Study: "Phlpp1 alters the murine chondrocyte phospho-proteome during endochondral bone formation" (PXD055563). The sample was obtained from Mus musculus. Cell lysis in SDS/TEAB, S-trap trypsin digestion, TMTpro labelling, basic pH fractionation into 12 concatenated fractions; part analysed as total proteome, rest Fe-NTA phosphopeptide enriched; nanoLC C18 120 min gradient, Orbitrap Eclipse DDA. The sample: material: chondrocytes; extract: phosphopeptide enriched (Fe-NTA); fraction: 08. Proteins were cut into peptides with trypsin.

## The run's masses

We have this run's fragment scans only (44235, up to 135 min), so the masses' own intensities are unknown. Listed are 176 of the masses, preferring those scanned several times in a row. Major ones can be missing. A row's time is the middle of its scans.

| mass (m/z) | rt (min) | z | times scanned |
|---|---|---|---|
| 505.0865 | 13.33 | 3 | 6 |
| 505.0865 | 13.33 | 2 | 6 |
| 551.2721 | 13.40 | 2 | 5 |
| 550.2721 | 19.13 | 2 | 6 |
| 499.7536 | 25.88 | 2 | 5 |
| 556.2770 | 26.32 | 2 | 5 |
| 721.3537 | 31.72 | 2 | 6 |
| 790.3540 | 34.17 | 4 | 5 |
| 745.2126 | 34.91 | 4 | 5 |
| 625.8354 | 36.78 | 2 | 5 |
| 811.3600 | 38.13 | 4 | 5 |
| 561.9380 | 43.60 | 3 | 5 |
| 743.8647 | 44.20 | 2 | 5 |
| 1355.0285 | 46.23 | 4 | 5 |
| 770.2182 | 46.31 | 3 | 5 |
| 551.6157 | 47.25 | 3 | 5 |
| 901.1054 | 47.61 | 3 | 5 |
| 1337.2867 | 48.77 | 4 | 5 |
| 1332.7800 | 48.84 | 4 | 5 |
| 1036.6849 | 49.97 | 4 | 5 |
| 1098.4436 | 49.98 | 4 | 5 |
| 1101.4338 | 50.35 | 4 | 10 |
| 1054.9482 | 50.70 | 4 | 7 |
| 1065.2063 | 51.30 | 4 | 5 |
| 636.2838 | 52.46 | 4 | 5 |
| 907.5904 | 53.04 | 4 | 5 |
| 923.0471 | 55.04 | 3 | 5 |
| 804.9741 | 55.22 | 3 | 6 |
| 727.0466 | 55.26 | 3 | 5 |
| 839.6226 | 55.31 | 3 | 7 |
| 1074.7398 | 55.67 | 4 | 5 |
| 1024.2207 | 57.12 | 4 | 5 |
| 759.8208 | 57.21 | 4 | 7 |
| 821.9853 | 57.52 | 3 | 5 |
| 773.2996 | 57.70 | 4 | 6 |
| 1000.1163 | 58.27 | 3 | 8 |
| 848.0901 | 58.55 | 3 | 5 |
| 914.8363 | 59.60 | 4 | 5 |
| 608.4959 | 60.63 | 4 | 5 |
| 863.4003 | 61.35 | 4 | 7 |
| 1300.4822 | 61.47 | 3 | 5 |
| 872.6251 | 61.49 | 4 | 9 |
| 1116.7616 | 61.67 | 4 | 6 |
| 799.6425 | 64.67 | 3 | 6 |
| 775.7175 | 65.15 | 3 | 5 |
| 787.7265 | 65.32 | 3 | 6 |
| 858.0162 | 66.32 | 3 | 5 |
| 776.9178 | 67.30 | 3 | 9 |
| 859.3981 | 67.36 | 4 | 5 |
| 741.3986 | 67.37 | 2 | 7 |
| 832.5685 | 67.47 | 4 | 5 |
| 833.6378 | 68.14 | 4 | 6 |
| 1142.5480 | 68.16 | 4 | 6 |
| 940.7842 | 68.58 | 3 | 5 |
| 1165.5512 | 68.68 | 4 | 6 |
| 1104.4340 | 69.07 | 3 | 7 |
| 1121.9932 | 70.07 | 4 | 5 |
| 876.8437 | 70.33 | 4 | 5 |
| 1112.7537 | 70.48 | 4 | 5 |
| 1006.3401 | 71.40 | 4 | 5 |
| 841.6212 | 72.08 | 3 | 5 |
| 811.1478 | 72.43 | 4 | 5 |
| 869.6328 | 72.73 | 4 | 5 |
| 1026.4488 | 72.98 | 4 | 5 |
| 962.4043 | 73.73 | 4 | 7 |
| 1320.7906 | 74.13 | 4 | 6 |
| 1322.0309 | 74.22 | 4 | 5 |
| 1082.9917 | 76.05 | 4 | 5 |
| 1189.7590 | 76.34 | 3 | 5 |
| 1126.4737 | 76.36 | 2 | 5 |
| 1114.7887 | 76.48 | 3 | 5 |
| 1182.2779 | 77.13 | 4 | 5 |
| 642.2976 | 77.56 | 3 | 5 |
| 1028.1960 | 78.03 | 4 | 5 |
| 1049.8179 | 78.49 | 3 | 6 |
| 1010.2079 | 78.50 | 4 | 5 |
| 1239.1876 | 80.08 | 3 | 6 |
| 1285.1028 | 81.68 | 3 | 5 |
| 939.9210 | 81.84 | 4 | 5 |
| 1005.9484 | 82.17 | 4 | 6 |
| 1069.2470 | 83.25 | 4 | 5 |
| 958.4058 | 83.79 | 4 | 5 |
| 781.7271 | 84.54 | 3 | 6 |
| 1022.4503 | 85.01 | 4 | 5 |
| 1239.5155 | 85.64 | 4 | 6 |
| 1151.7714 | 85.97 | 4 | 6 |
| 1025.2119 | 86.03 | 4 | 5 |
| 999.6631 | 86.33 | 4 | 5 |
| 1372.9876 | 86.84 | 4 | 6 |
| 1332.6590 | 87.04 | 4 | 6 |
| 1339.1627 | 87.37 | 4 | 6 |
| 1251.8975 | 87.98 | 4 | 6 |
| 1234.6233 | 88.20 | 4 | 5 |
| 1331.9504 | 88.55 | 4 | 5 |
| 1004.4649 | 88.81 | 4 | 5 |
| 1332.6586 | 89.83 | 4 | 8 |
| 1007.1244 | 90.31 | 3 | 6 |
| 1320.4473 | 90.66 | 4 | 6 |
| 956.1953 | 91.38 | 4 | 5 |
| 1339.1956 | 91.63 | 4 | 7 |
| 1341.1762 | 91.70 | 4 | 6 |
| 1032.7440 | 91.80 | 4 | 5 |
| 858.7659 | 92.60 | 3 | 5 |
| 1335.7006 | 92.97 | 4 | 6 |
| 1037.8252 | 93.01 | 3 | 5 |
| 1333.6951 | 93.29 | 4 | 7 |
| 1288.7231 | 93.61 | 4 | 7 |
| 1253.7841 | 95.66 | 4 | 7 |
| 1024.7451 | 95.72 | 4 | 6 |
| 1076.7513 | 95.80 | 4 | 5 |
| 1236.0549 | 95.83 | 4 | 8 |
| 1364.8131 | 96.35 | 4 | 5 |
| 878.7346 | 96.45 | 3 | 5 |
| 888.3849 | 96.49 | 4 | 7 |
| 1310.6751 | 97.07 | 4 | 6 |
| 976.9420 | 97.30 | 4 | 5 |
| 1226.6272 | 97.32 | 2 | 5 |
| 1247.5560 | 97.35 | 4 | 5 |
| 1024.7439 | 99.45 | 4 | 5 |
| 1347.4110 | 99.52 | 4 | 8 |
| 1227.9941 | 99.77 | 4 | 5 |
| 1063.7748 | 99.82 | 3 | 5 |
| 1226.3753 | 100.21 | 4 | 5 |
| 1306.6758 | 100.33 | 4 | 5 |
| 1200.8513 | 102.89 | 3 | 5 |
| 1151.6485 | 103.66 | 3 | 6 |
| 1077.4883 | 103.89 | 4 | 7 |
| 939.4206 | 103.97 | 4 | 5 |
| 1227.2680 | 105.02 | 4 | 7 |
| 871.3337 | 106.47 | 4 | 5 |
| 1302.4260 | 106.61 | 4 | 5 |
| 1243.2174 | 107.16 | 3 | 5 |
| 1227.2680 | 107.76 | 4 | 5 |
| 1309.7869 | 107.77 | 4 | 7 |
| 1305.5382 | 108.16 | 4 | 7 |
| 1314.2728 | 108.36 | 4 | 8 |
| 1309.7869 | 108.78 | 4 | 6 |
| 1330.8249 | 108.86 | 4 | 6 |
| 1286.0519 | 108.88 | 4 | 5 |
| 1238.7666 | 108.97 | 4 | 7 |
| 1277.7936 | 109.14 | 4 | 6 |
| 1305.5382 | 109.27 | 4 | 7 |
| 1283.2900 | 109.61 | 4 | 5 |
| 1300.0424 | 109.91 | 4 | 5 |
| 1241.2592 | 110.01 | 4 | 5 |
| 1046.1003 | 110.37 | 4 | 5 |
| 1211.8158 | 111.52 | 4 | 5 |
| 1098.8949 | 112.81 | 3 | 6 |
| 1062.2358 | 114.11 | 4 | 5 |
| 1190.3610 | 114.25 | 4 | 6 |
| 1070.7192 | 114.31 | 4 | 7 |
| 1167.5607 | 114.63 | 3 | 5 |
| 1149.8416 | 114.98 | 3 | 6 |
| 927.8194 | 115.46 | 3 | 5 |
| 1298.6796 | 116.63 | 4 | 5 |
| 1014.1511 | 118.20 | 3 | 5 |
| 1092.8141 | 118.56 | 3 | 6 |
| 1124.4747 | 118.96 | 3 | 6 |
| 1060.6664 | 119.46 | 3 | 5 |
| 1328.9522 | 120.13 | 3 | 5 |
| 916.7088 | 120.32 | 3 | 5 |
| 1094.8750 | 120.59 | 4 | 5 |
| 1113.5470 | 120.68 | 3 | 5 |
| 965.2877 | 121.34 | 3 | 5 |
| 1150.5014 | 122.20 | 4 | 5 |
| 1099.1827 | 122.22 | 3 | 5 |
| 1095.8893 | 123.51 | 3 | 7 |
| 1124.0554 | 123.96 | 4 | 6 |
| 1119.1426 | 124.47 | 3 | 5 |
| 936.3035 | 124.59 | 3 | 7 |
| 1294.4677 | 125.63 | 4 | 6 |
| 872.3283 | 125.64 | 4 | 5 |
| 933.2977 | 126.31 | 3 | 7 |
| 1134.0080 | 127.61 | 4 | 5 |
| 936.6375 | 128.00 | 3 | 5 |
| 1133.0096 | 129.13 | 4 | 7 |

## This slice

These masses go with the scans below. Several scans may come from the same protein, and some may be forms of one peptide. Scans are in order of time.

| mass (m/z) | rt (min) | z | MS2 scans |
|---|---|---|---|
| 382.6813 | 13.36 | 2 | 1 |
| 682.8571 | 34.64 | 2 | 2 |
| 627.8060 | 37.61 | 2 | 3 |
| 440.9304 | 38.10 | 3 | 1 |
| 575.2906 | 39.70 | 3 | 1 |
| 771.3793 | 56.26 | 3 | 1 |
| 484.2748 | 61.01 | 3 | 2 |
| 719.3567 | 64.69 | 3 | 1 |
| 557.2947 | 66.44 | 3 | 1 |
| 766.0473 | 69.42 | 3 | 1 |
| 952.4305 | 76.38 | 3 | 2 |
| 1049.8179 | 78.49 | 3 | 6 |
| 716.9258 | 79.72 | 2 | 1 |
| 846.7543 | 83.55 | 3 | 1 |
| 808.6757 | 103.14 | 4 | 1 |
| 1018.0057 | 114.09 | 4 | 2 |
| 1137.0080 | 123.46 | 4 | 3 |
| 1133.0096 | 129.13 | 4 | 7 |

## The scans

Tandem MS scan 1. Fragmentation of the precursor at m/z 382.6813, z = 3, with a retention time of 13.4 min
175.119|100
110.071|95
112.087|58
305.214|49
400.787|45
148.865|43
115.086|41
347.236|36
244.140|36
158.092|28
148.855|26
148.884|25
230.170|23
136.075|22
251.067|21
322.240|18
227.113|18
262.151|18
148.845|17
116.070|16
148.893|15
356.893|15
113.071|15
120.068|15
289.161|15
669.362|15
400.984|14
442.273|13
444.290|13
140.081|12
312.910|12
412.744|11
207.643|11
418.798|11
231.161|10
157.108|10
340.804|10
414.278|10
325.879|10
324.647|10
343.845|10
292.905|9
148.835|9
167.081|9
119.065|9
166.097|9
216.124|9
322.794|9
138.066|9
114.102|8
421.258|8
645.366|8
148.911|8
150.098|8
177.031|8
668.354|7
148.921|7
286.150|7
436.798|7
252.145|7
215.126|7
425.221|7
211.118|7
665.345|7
Ions assigned: nothing assigned
Top candidate: no confident match

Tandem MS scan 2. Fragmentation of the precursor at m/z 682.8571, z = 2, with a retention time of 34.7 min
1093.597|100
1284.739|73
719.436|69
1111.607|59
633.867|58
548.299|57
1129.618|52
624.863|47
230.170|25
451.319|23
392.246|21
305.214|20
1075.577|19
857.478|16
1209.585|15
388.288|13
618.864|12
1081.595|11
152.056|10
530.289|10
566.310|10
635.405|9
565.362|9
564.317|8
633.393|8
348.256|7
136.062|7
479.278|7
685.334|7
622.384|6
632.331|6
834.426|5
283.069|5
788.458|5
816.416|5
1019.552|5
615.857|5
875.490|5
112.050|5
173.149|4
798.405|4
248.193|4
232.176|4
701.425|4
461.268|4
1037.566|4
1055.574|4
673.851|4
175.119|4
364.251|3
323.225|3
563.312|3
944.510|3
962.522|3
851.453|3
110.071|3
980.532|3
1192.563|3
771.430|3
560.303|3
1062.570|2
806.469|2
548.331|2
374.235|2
Ions assigned:
451.319	y1 +K[TMTpro]
635.405	y3 +PS
806.469	y6 +GGG
392.246	b1 +[TMTpro]-S
788.458	y6-H2O
875.490	y7-H3PO4
461.268	b2-H3PO4
632.331	b5-H3PO4
816.416	b7-H3PO4
364.251	a1
633.867	parent-H3PO4++
673.851	parent-H2O++
305.214	cleaved tag
Top candidate: [TMTpro]-SS[Phospho]GGGPSK[TMTpro] (0.30); [TMTpro]-QDGGAT[Phospho]K[TMTpro] (0.25); none of these (0.45)

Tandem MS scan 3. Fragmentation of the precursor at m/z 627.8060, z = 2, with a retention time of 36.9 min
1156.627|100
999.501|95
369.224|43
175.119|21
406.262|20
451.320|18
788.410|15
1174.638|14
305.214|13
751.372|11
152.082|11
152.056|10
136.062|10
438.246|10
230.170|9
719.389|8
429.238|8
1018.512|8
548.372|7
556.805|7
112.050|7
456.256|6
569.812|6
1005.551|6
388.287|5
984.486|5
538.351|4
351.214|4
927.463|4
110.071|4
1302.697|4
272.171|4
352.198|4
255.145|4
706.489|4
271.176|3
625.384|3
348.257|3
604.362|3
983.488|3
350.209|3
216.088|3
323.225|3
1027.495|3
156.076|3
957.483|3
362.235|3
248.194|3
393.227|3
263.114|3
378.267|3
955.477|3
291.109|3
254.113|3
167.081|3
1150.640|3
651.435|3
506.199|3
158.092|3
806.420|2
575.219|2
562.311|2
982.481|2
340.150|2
Ions assigned:
175.119	y1 +R
272.171	y2 +P
369.224	y3 +P
406.262	b1 +[TMTpro]-T
604.362	b3 +PT
719.389	b4 +D
158.092	y1-NH3
255.145	y2-NH3
351.214	y3-H2O
352.198	y3-NH3
438.246	y4-H3PO4
751.372	y7-H3PO4
788.410	b5-H3PO4
378.267	a1
305.214	cleaved tag
Top candidate: [TMTpro]-TPTDS[Phospho]PPR (0.99)

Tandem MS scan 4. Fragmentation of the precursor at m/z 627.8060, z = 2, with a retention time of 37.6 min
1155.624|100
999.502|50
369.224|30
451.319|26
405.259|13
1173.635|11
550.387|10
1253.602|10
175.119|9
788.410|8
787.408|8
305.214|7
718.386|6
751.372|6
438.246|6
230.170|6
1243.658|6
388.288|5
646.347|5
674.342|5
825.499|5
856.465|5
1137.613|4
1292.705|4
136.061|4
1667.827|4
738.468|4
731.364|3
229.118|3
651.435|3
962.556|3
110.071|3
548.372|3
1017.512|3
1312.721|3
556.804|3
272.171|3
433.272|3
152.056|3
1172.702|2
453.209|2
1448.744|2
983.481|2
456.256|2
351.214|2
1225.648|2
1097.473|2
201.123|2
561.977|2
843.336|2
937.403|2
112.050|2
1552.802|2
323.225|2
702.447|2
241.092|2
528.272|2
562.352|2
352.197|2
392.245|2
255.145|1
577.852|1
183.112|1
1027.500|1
Same precursor as scan 3. The peaks in common include scan 3's y1, y2 and y3.
Ions assigned:
175.119	y1 +R
272.171	y2 +P
369.224	y3 +P
255.145	y2-NH3
351.214	y3-H2O
352.197	y3-NH3
438.246	y4-H3PO4
751.372	y7-H3PO4
788.410	b5-H3PO4
305.214	cleaved tag
Top candidate: [TMTpro]-TPTDS[Phospho]PPR (0.60); [TMTpro]-T[Phospho]PTDSPPR (0.20); [TMTpro]-TPT[Phospho]DSPPR (0.10)

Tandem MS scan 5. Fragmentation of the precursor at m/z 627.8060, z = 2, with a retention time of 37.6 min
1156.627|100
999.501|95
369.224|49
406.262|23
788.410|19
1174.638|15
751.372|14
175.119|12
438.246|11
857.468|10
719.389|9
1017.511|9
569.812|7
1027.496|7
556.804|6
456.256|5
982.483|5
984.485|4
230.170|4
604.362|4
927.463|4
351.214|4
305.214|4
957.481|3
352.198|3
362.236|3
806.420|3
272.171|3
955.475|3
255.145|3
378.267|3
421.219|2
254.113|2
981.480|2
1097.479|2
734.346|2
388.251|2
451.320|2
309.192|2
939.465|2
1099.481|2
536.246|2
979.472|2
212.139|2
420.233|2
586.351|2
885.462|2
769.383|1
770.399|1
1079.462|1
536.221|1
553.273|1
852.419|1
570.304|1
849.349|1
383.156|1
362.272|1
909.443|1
Same precursor as scan 3. Shared peaks include that scan's b1, b3, b4, y1, y2 and y3.
Ions assigned:
175.119	y1 +R
272.171	y2 +P
369.224	y3 +P
536.221	y4 +S[Phospho]
849.349	y7 +PTD
406.262	b1 +[TMTpro]-T
604.362	b3 +PT
719.389	b4 +D
255.145	y2-NH3
351.214	y3-H2O
352.198	y3-NH3
438.246	y4-H3PO4
553.273	y5-H3PO4
751.372	y7-H3PO4
586.351	b3-H2O
788.410	b5-H3PO4
885.462	b6-H3PO4
378.267	a1
305.214	cleaved tag
Top candidate: [TMTpro]-TPTDS[Phospho]PPR (0.99)

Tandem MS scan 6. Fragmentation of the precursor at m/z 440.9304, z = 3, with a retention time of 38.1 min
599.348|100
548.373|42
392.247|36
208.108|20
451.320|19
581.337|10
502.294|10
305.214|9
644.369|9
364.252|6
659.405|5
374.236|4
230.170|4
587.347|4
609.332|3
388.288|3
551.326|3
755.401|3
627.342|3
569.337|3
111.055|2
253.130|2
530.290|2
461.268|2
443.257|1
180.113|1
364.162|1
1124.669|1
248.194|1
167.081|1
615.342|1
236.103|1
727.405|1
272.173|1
Ions assigned:
451.320	y1 +K[TMTpro]
548.373	y2 +P
587.347	b3 +[TMTpro]-GPQ
644.369	b4 +G
659.405	y3-H2O
569.337	b3-H2O
627.342	b4-NH3
755.401	b5-H2O
305.214	cleaved tag
Top candidate: [TMTpro]-GPQGEPK[TMTpro] (0.98)

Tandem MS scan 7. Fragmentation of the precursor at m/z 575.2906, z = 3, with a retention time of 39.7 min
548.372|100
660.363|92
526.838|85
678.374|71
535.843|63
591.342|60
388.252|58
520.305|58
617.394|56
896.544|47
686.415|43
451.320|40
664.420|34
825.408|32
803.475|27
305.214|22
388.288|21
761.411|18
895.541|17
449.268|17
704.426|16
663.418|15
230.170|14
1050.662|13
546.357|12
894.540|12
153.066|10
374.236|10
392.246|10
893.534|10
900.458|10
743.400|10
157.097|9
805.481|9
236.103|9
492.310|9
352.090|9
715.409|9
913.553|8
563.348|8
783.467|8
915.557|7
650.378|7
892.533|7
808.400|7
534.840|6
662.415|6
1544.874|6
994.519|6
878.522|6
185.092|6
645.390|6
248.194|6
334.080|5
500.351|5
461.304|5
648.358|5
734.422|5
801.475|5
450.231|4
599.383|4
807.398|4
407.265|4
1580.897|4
Ions assigned:
451.320	y1 +K[TMTpro]
548.372	y2 +P
450.231	y5++ +PSS[Phospho]
392.246	b1 +[TMTpro]-S
449.268	b2 +G
520.305	b3 +A
591.342	b4 +A
678.374	b5 +S
825.408	b6 +M[Oxidation]
617.394	y3-H3PO4
704.426	y4-H3PO4
801.475	y5-H3PO4
660.363	b5-H2O
761.411	b6-CH4SO
807.398	b6-H2O
492.310	a3
563.348	a4
650.378	a5
157.097	internal-PS-CO
185.092	internal-PS
334.080	internal-PSS[Phospho]-H2O
352.090	internal-PSS[Phospho]
305.214	cleaved tag
Top candidate: [TMTpro]-SGAASM[Oxidation]PSS[Phospho]PK[TMTpro] (0.95)

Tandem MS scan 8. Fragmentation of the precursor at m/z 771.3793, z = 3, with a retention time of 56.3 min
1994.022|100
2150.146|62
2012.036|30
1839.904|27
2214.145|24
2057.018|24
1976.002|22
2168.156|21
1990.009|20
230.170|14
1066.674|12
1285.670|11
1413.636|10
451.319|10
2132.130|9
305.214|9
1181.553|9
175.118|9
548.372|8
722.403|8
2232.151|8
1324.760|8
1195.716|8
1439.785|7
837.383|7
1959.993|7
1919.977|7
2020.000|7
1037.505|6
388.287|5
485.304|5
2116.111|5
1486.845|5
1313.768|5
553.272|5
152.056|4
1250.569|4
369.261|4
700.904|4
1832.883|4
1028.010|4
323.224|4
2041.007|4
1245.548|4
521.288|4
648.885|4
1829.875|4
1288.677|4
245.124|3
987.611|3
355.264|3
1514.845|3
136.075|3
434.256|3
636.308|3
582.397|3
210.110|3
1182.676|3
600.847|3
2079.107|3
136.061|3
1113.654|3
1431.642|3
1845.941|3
Ions assigned:
175.118	y1 +R
553.272	y5
1245.548	y12
369.261	b1++ +[TMTpro]-K[TMTpro]
245.124	y2-NH3
636.308	y6-CH4SO
837.383	y8-CH4SO
1037.505	y10-CH4SO
1181.553	y12-CH4SO
485.304	b3-H3PO4++
1113.654	b5-H3PO4
600.847	b6-H3PO4++
1313.768	b7-H3PO4
700.904	b8-H3PO4++
1514.845	b9-H3PO4
136.075	Y immonium
305.214	cleaved tag
Top candidate: [TMTpro]-K[TMTpro]YS[Phospho]GSSLSNM[Oxidation]GAYSR (0.75); [TMTpro]-K[TMTpro]YSGS[Phospho]SLSNM[Oxidation]GAYSR (0.10); [TMTpro]-K[TMTpro]YSGSS[Phospho]LSNM[Oxidation]GAYSR (0.05)

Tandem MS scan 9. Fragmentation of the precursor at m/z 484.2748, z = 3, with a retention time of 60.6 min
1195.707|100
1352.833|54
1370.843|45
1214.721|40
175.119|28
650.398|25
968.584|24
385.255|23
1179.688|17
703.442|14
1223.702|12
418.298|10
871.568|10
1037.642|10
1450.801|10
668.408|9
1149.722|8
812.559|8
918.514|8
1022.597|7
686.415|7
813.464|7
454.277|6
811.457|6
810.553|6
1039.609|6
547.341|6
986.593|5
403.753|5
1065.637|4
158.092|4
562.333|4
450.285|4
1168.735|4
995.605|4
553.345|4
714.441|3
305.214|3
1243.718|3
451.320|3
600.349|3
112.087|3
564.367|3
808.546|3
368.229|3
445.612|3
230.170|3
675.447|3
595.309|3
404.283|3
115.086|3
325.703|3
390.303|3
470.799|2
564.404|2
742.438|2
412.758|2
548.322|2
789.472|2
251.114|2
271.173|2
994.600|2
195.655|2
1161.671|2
Ions assigned:
175.119	y1 +R
385.255	y3 +PL
418.298	b1 +[TMTpro]-I
547.341	b2 +E
703.442	b3 +R
450.285	b5++ +PV
158.092	y1-NH3
271.173	y2-NH3
368.229	y3-NH3
454.277	y4-H3PO4
553.345	y5-H3PO4
650.398	y6-H3PO4
325.703	y6-H3PO4++
403.753	y7-H3PO4++
686.415	b3-NH3
968.584	b6-H3PO4
1065.637	b7-H3PO4
390.303	a1
675.447	a3
1450.801	parent
112.087	R-NH3 immonium
305.214	cleaved tag
Top candidate: [TMTpro]-IERPVS[Phospho]PLR (0.99)

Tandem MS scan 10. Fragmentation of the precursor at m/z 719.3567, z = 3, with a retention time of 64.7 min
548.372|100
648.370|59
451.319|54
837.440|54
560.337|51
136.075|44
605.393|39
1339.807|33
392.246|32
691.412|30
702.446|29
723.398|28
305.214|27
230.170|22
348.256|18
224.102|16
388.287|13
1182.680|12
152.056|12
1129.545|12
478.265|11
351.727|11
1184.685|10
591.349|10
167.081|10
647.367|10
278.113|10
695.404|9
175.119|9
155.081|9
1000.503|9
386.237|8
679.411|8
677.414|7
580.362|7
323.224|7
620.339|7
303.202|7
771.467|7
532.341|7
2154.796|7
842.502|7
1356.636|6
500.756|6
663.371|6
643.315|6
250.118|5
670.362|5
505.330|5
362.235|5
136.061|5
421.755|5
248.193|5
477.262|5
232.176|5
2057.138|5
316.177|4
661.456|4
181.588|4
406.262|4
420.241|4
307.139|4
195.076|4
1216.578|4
Ions assigned:
451.319	y1 +K[TMTpro]
548.372	y2 +P
605.393	y3 +G
303.202	y3++
702.446	y4 +P
351.727	y4++
392.246	b1 +[TMTpro]-S
560.337	b3 +PA
723.398	b4 +Y
837.440	b5 +N
1000.503	b6 +Y
1129.545	b7 +E
1216.578	b8 +S
771.467	y5-H3PO4
386.237	y5-H3PO4++
842.502	y6-H3PO4
421.755	y6-H3PO4++
1356.636	b10-H3PO4
532.341	a3
695.404	a4
155.081	internal-PG
250.118	internal-YN-CO
278.113	internal-YN
136.075	Y immonium
305.214	cleaved tag
Top candidate: [TMTpro]-SPAYNYESAS[Phospho]PGPK[TMTpro] (0.99)

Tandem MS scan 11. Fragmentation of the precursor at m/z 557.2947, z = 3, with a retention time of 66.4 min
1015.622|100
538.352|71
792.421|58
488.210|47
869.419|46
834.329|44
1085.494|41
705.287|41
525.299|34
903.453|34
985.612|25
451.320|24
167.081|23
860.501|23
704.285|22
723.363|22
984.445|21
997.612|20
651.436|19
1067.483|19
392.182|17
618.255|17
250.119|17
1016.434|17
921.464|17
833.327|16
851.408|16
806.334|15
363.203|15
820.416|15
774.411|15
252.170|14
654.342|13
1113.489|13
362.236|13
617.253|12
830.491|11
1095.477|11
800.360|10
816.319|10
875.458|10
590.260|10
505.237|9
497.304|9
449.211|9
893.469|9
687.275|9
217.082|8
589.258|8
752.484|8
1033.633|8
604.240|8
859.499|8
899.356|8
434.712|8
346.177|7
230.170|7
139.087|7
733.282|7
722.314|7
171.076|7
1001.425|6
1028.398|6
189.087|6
Ions assigned:
451.320	y1 +K[TMTpro]
538.352	y2 +S
651.436	y3 +L
752.484	y4 +T
362.236	b1 +[TMTpro]-G
525.299	b2 +Y
654.342	b3 +E
723.363	b4-H3PO4
820.416	b5-H3PO4
921.464	b6-H3PO4
1001.425	b6-H2O
497.304	a2
Top candidate: [TMTpro]-GYES[Phospho]PTLSK[TMTpro] (0.99)

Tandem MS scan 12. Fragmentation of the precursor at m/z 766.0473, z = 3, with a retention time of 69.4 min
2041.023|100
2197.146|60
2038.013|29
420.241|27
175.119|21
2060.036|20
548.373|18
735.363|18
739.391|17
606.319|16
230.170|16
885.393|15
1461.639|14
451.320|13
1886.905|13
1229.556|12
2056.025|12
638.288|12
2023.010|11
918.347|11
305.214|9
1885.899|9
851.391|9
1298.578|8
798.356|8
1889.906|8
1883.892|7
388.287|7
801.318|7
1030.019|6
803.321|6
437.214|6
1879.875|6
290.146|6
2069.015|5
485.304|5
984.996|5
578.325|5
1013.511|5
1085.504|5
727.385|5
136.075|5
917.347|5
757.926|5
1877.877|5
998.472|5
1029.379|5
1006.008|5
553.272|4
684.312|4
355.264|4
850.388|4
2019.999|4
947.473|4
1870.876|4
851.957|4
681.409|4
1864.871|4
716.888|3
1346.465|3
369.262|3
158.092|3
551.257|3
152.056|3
Ions assigned:
175.119	y1 +R
553.272	y5
684.312	y6 +M
798.356	y7 +N
885.393	y8 +S
998.472	y9 +L
1085.504	y10 +S
1229.556	y12 +GS
369.262	b1++ +[TMTpro]-K[TMTpro]
606.319	b5++
158.092	y1-NH3
1298.578	y13-H3PO4
1461.639	y14-H3PO4
485.304	b3-H3PO4++
757.926	b9-H3PO4++
851.957	b11-H3PO4++
136.075	Y immonium
305.214	cleaved tag
Top candidate: [TMTpro]-K[TMTpro]YS[Phospho]GSSLSNMGAYSR (0.98)

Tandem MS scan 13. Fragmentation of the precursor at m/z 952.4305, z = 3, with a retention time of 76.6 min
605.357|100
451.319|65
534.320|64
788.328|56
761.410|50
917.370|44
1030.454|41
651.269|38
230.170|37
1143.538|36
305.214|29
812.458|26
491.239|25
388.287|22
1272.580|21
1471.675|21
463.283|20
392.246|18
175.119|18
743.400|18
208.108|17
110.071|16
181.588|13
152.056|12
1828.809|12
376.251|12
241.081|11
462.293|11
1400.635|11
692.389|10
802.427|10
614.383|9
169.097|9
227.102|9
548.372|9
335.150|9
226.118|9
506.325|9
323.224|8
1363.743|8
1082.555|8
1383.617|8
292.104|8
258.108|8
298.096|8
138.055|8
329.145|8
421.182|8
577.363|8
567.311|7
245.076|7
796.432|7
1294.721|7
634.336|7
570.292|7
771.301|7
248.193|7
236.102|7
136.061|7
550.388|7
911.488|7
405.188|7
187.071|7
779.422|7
Ions assigned:
175.119	y1 +R
335.150	y2 +C[Carbamidomethyl]
491.239	y4 +GV
651.269	y5 +C[Carbamidomethyl]
788.328	y6 +H
917.370	y7 +E
1030.454	y8 +L
1143.538	y9 +L
1272.580	y10 +E
1400.635	y11 +Q
1471.675	y12 +A
1828.809	y17
392.246	b1 +[TMTpro]-S
463.283	b2 +A
534.320	b3 +A
605.357	b4 +A
692.389	b5 +S
771.301	y6-NH3
1383.617	y11-NH3
761.410	b6-H3PO4
506.325	a3
577.363	a4
169.097	internal-PA
187.071	internal-GE
226.118	internal-PAG
258.108	internal-QE
298.096	internal-HC[Carbamidomethyl]
329.145	internal-EAQ
110.071	H immonium
305.214	cleaved tag
Top candidate: [TMTpro]-SAAASS[Phospho]PAGGGGEAQELLEHC[Carbamidomethyl]GVC[Carbamidomethyl]R (0.98)

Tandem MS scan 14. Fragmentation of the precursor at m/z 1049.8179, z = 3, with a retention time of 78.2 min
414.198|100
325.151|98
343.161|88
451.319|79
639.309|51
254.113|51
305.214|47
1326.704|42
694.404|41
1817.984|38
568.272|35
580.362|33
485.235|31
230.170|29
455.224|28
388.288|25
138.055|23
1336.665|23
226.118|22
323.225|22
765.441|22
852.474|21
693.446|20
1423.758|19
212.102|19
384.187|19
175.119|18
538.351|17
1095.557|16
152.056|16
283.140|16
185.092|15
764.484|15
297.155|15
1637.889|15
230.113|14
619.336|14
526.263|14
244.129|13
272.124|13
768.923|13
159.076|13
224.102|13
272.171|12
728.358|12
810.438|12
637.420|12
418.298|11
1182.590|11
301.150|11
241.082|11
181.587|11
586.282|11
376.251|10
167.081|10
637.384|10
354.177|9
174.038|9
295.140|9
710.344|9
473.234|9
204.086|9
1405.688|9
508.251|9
Ions assigned:
451.319	y1 +K[TMTpro]
580.362	y2 +E
637.384	y3 +G
694.404	y4 +G
765.441	y5 +A
852.474	y6 +S
1095.557	y9 +GEG
1182.590	y10 +S
1336.665	y12 +PG
185.092	b2 +[Acetyl]-AA
272.124	b3 +S
343.161	b4 +A
414.198	b5 +A
485.235	b6 +A
586.282	b7 +T
728.358	b9 +AA
1405.688	y13-H3PO4
167.081	b2-H2O
254.113	b3-H2O
325.151	b4-H2O
568.272	b7-H2O
639.309	b8-H2O
710.344	b9-H2O
244.129	a3
159.076	internal-AS
212.102	internal-ASA-H2O
230.113	internal-ASA
301.150	internal-ASAA
305.214	cleaved tag
Top candidate: [Acetyl]-AASAAATAAASAATAASAASGS[Phospho]PGSGEGSAGGEK[TMTpro] (0.50); [Acetyl]-AASAAATAAAS[Phospho]AATAASAASGSPGSGEGSAGGEK[TMTpro] (0.35); [Acetyl]-AASAAATAAASAAT[Phospho]AASAASGSPGSGEGSAGGEK[TMTpro] (0.05)

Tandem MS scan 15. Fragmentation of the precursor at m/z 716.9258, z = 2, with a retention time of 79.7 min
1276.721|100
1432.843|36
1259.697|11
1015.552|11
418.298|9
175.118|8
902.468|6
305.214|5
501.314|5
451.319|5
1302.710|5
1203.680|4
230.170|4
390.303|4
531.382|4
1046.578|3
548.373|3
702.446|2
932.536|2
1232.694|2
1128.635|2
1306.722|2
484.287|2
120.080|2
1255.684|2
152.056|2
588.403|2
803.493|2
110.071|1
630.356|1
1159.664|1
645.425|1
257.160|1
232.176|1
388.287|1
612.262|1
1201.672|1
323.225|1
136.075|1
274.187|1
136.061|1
Ions assigned:
175.118	y1 +R
274.187	y2 +V
501.314	y4 +NL
630.356	y5 +E
902.468	y8 +GNT
1015.552	y9 +I
418.298	b1 +[TMTpro]-I
531.382	b2 +I
588.403	b3 +G
702.446	b4 +N
803.493	b5 +T
932.536	b6 +E
1046.578	b7 +N
1159.664	b8 +L
257.160	y2-NH3
484.287	y4-NH3
390.303	a1
1432.843	parent
305.214	cleaved tag
Top candidate: [TMTpro]-IIGNTENLVR (0.99)

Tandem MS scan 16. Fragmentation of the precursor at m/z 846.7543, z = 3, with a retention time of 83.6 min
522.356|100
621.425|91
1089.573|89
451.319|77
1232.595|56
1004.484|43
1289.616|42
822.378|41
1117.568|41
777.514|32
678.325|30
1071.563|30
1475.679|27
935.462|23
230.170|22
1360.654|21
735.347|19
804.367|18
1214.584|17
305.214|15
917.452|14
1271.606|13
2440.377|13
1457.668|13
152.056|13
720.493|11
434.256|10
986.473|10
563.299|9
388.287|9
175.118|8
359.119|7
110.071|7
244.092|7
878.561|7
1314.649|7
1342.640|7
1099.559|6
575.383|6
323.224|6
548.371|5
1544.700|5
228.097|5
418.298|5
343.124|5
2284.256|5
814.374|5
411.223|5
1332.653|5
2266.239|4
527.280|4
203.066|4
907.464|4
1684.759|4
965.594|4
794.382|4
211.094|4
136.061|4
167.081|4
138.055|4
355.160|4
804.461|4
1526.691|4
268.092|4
Ions assigned:
451.319	y1 +K[TMTpro]
522.356	y2 +A
621.425	y3 +V
720.493	y4 +V
777.514	y5 +G
878.561	y6 +T
965.594	y7 +S
434.256	b1 +[TMTpro]-E
563.299	b2 +E
678.325	b3 +D
735.347	b4 +G
822.378	b5 +S
935.462	b6 +L
804.367	b5-H2O
917.452	b6-H2O
1004.484	b7-H3PO4
1117.568	b8-H3PO4
1232.595	b9-H3PO4
1289.616	b10-H3PO4
1360.654	b11-H3PO4
1475.679	b12-H3PO4
794.382	a5
907.464	a6
203.066	internal-DS
244.092	internal-DGA
359.119	internal-DGAD
305.214	cleaved tag
Top candidate: [TMTpro]-EEDGSLS[Phospho]LDGADSTGVVAK[TMTpro] (0.99)

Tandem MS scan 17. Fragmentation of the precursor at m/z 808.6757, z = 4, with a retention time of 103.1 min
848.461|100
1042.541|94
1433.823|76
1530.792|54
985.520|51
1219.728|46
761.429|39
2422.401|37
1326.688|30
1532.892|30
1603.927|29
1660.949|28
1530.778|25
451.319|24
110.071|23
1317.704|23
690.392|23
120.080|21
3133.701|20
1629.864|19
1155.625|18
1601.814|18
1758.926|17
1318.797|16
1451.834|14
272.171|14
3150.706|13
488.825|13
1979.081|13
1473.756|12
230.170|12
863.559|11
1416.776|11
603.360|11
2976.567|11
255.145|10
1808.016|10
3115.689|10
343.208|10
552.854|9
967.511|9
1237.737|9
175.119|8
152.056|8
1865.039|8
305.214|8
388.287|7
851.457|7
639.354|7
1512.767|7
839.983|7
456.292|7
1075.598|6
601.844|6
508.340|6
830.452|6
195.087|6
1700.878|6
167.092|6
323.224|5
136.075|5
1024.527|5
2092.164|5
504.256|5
Ions assigned:
175.119	y1 +R
272.171	y2 +P
343.208	y3 +A
456.292	y4 +L
603.360	y5 +F
690.392	y6 +S
761.429	y7 +A
848.461	y8 +S
985.520	y9 +H
1042.541	y10 +G
1155.625	y11 +L
1326.688	y13 +GN
1473.756	y14 +F
1530.778	y15 +G
1601.814	y16 +A
1700.878	y17 +V
601.844	b5++
1317.704	b6 +D
1416.776	b7 +V
851.457	b10++ +DVA
1758.926	b11 +G
255.145	y2-NH3
830.452	y8-H2O
967.511	y9-H2O
1024.527	y10-H2O
1512.767	y15-H2O
863.559	b3-H3PO4
488.825	b4-H3PO4++
552.854	b5-H3PO4++
1219.728	b6-H3PO4
1318.797	b7-H3PO4
1433.823	b8-H3PO4
1532.892	b9-H3PO4
1603.927	b10-H3PO4
1660.949	b11-H3PO4
1808.016	b12-H3PO4
1865.039	b13-H3PO4
1979.081	b14-H3PO4
2092.164	b15-H3PO4
167.092	internal-GH-CO
195.087	internal-GH
110.071	H immonium
120.080	F immonium
305.214	cleaved tag
Top candidate: [TMTpro]-K[TMTpro]GS[Phospho]LQDVDVAGFGNLGHSASFLAPR (0.99)

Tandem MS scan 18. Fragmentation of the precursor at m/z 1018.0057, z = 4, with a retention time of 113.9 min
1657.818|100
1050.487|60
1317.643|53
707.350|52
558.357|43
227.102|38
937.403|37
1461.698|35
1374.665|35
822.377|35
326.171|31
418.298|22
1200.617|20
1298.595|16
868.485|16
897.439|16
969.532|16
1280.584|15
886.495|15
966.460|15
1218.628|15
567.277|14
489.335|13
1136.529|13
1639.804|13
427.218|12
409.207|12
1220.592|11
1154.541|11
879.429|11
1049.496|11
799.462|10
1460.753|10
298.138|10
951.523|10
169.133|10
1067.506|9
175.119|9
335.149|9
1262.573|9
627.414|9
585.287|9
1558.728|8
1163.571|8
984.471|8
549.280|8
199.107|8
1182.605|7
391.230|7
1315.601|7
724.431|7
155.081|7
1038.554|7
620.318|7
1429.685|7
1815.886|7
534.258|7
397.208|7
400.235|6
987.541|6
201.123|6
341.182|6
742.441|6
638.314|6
Ions assigned:
175.119	y1 +R
335.149	y2 +C[Carbamidomethyl]
549.280	y4 +TI
620.318	y5 +A
707.350	y6 +S
822.377	y7 +D
937.403	y8 +D
1050.487	y9 +L
1163.571	y10 +I
1220.592	y11 +G
1317.643	y12 +P
1374.665	y13 +G
1461.698	y14 +S
1815.886	y18
418.298	b1 +[TMTpro]-L
489.335	b2 +A
897.439	b6
984.471	b7 +S
1429.685	b12
1558.728	b13 +E
558.357	b3-H3PO4
742.441	b5-H3PO4
799.462	b6-H3PO4
879.429	b6-H2O
886.495	b7-H3PO4
966.460	b7-H2O
987.541	b8-H3PO4
1067.506	b8-H2O
1154.541	b9-H2O
1218.628	b11-H3PO4
1298.595	b11-H2O
1460.753	b13-H3PO4
155.081	internal-GP
199.107	internal-PE-CO
201.123	internal-VT
227.102	internal-PE
298.138	internal-APE
326.171	internal-PEV
341.182	internal-PVSG
397.208	internal-VAPE
427.218	internal-PEVT
585.287	internal-PEVTSA
Top candidate: [TMTpro]-LAS[Phospho]PSGSTSSGLEVVAPEVTSAPVSGPGILDDSATIC[Carbamidomethyl]R (0.99)

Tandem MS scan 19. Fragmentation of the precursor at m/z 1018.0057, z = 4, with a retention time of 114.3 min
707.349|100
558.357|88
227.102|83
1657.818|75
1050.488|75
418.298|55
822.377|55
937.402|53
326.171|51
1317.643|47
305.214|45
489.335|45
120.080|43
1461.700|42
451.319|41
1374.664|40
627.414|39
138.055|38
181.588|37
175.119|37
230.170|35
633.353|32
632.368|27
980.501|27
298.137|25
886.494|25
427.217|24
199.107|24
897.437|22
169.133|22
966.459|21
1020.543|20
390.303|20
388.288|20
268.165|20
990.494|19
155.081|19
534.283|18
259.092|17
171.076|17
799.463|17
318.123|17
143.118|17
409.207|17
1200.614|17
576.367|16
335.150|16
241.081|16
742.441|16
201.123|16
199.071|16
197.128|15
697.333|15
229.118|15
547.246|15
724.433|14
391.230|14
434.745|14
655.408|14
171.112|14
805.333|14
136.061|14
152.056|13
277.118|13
Same precursor as scan 18 and at about the same time. Recurring here: that scan's y2, y6, y7, y8, y9, y12, y13 and y14.
Ions assigned:
175.119	y1 +R
335.150	y2 +C[Carbamidomethyl]
707.349	y6
822.377	y7 +D
937.402	y8 +D
1050.488	y9 +L
1317.643	y12 +PGI
1374.664	y13 +G
1461.700	y14 +S
418.298	b1 +[TMTpro]-L
489.335	b2 +A
897.437	b6
318.123	y2-NH3
558.357	b3-H3PO4
655.408	b4-H3PO4
742.441	b5-H3PO4
799.463	b6-H3PO4
886.494	b7-H3PO4
966.459	b7-H2O
390.303	a1
143.118	internal-GL-CO
155.081	internal-GP
169.133	internal-PV-CO
171.112	internal-GL
197.128	internal-PV
199.107	internal-PE-CO
201.123	internal-VT
227.102	internal-PE
229.118	internal-EV
268.165	internal-VAP
298.137	internal-APE
326.171	internal-PEV
427.217	internal-PEVT
305.214	cleaved tag
Top candidate: [TMTpro]-LAS[Phospho]PSGSTSSGLEVVAPEVTSAPVSGPGILDDSATIC[Carbamidomethyl]R (0.55); [TMTpro]-LASPS[Phospho]GSTSSGLEVVAPEVTSAPVSGPGILDDSATIC[Carbamidomethyl]R (0.35); none of these (0.10)

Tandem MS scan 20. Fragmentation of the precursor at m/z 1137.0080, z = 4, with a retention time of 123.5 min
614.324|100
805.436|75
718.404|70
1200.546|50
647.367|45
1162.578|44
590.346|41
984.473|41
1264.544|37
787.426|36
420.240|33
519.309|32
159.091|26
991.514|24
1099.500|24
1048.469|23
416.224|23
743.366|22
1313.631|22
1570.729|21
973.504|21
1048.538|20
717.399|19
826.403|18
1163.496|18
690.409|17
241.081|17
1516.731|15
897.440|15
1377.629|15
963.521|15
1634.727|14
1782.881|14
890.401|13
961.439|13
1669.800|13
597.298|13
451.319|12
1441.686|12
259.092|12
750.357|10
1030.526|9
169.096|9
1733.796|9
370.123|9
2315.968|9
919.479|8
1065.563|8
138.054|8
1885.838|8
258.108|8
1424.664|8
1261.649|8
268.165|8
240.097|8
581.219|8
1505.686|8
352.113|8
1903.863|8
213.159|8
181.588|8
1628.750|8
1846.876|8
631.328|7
Ions assigned:
416.224	y4
614.324	y6 +PT
743.366	y7 +E
890.401	y8 +M[Oxidation]
961.439	y9 +A
1048.469	y10 +S
1163.496	y11 +D
1264.544	y12 +T
1377.629	y13 +L
1505.686	y14 +Q
1634.727	y15 +E
1733.796	y16 +V
1846.876	y17 +L
420.240	b1 +[TMTpro]-D
519.309	b2 +V
590.346	b3 +A
647.367	b4 +G
718.404	b5 +A
805.436	b6 +S
991.514	b7 +W
1048.538	b8 +G
1162.578	b9 +N
1261.649	b10 +V
597.298	y6-NH3
826.403	y8-CH4SO
897.440	y9-CH4SO
984.473	y10-CH4SO
1099.500	y11-CH4SO
1200.546	y12-CH4SO
1313.631	y13-CH4SO
1441.686	y14-CH4SO
1570.729	y15-CH4SO
1669.800	y16-CH4SO
1782.881	y17-CH4SO
787.426	b6-H2O
973.504	b7-H2O
1030.526	b8-H2O
1516.731	b13-H3PO4
1903.863	b16-H3PO4
690.409	a5
963.521	a7
169.096	internal-PA
213.159	internal-VL
240.097	internal-EQ-H2O
241.081	internal-EE-H2O
258.108	internal-EQ
259.092	internal-EE
268.165	internal-PAV
159.091	W immonium
Top candidate: [TMTpro]-DVAGASWGNVS[Phospho]GEEEEEEDGPAVLVEQLTDSAM[Oxidation]EPTGPSR (0.99)

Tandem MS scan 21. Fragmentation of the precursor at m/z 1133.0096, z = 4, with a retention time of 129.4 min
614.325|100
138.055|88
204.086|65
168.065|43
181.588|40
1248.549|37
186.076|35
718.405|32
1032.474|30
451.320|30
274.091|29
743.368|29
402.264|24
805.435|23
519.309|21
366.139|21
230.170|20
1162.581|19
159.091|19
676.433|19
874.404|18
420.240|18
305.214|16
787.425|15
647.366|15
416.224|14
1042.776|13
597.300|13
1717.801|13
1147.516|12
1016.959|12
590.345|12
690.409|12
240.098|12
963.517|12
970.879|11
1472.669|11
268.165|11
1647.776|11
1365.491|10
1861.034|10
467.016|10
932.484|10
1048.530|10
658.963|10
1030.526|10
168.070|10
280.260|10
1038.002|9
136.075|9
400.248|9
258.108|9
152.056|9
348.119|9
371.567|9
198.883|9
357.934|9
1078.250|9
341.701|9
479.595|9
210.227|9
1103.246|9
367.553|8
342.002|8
Against scan 20, the neutral mass is about 15.99 Da lighter. The peaks in common include scan 20's b4, b5, b6, b8, b9, y4, y6 and y7. Moved by the same mass: that scan's y8 to 874.404, y10 to 1032.474, y12 to 1248.549, y16 to 1717.801.
Ions assigned:
416.224	y4
614.325	y6 +PT
743.368	y7 +E
874.404	y8 +M
1032.474	y10 +SA
1248.549	y12 +TD
1717.801	y16
420.240	b1 +[TMTpro]-D
519.309	b2 +V
590.345	b3 +A
647.366	b4 +G
718.405	b5 +A
805.435	b6 +S
1048.530	b8 +WG
1162.581	b9 +N
597.300	y6-NH3
1472.669	y14-NH3
787.425	b6-H2O
1030.526	b8-H2O
690.409	a5
268.165	internal-PAV
159.091	W immonium
305.214	cleaved tag
Top candidate: [TMTpro]-DVAGASWGNVS[Phospho]GEEEEEEDGPAVLVEQLTDSAMEPTGPSR (0.90)

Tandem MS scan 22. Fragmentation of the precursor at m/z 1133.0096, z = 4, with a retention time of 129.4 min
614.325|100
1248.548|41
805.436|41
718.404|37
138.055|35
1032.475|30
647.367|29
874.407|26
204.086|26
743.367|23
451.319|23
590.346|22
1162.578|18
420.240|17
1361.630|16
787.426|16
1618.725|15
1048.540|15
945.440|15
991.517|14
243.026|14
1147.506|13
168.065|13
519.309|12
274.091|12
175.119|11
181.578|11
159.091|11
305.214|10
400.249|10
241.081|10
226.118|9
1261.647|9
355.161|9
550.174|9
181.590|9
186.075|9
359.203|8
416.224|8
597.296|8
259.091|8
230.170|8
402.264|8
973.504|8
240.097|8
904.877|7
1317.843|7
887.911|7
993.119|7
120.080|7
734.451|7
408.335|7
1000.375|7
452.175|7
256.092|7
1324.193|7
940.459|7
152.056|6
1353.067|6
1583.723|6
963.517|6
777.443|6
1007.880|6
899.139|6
The same precursor as scan 21 and at about the same time. Shared peaks include that scan's b8, b9, y4, y6, y7, y8, y10 and y12.
Ions assigned:
175.119	y1 +R
359.203	y3 +PS
416.224	y4 +G
614.325	y6 +PT
743.367	y7 +E
874.407	y8 +M
945.440	y9 +A
1032.475	y10 +S
1147.506	y11 +D
1248.548	y12 +T
1361.630	y13 +L
1618.725	y15 +EQ
420.240	b1 +[TMTpro]-D
519.309	b2 +V
590.346	b3 +A
647.367	b4 +G
718.404	b5 +A
805.436	b6 +S
991.517	b7 +W
1048.540	b8 +G
1162.578	b9 +N
1261.647	b10 +V
597.296	y6-NH3
787.426	b6-H2O
973.504	b7-H2O
777.443	a6
963.517	a7
226.118	internal-GPA
241.081	internal-EE-H2O
259.091	internal-EE
159.091	W immonium
305.214	cleaved tag
Top candidate: [TMTpro]-DVAGASWGNVS[Phospho]GEEEEEEDGPAVLVEQLTDSAMEPTGPSR (0.99)

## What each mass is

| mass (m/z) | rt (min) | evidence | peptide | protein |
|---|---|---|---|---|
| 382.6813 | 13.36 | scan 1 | unknown | - |
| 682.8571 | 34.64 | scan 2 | [TMTpro]-SS[Phospho]GGGPSK[TMTpro] (only a guess) | - |
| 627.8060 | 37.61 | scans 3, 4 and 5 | [TMTpro]-TPTDS[Phospho]PPR | Crybg3 |
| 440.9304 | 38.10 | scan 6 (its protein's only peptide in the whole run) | [TMTpro]-GPQGEPK[TMTpro] | Gprin2 (rests on one peptide) |
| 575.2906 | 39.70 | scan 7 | [TMTpro]-SGAASM[Oxidation]PSS[Phospho]PK[TMTpro] | Phldb2 |
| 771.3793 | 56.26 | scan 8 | [TMTpro]-K[TMTpro]YS[Phospho]GSSLSNM[Oxidation]GAYSR (site uncertain) | Phldb2 |
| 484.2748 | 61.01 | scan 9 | [TMTpro]-IERPVS[Phospho]PLR | Crybg3 |
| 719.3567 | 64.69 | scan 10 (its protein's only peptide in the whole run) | [TMTpro]-SPAYNYESAS[Phospho]PGPK[TMTpro] | Slx4ip (rests on one peptide) |
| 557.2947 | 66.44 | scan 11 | [TMTpro]-GYES[Phospho]PTLSK[TMTpro] | Crybg3 |
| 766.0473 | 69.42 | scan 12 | [TMTpro]-K[TMTpro]YS[Phospho]GSSLSNMGAYSR | Phldb2 |
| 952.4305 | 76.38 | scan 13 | [TMTpro]-SAAASS[Phospho]PAGGGGEAQELLEHC[Carbamidomethyl]GVC[Carbamidomethyl]R | Trim28 |
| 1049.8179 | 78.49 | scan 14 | [Acetyl]-AASAAATAAASAATAASAASGS[Phospho]PGSGEGSAGGEK[TMTpro] (site uncertain) | Trim28 |
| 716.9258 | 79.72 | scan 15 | [TMTpro]-IIGNTENLVR | Psat1 |
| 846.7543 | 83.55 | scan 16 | [TMTpro]-EEDGSLS[Phospho]LDGADSTGVVAK[TMTpro] | Trim28 |
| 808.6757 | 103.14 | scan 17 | [TMTpro]-K[TMTpro]GS[Phospho]LQDVDVAGFGNLGHSASFLAPR | Phldb2 |
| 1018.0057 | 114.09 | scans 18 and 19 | [TMTpro]-LAS[Phospho]PSGSTSSGLEVVAPEVTSAPVSGPGILDDSATIC[Carbamidomethyl]R | Trim28 |
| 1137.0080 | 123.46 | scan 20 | [TMTpro]-DVAGASWGNVS[Phospho]GEEEEEEDGPAVLVEQLTDSAM[Oxidation]EPTGPSR | Gnl1 |
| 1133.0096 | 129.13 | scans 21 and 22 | [TMTpro]-DVAGASWGNVS[Phospho]GEEEEEEDGPAVLVEQLTDSAMEPTGPSR | Gnl1 |

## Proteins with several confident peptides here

- Scans 3, 4, 5, 9 and 11: 3 peptides of Beta-gamma crystallin domain containing 3 (Crybg3, A0A338P6N4). These scans cover residues 392-399, 1762-1770 and 1914-1922 of its 2952 residues.
- Scans 7, 8, 12 and 17: 3 peptides of Pleckstrin homology-like domain family B member 2 (Phldb2, Q8K1N2). These scans cover residues 195-205, 239-253 and 508-532 of its 1249 residues.
- Scans 13, 14, 16, 18 and 19: 4 peptides of Transcription intermediary factor 1-beta (Trim28, Q62318). These scans cover residues 2-35, 46-70, 592-629 and 677-695 of its 834 residues.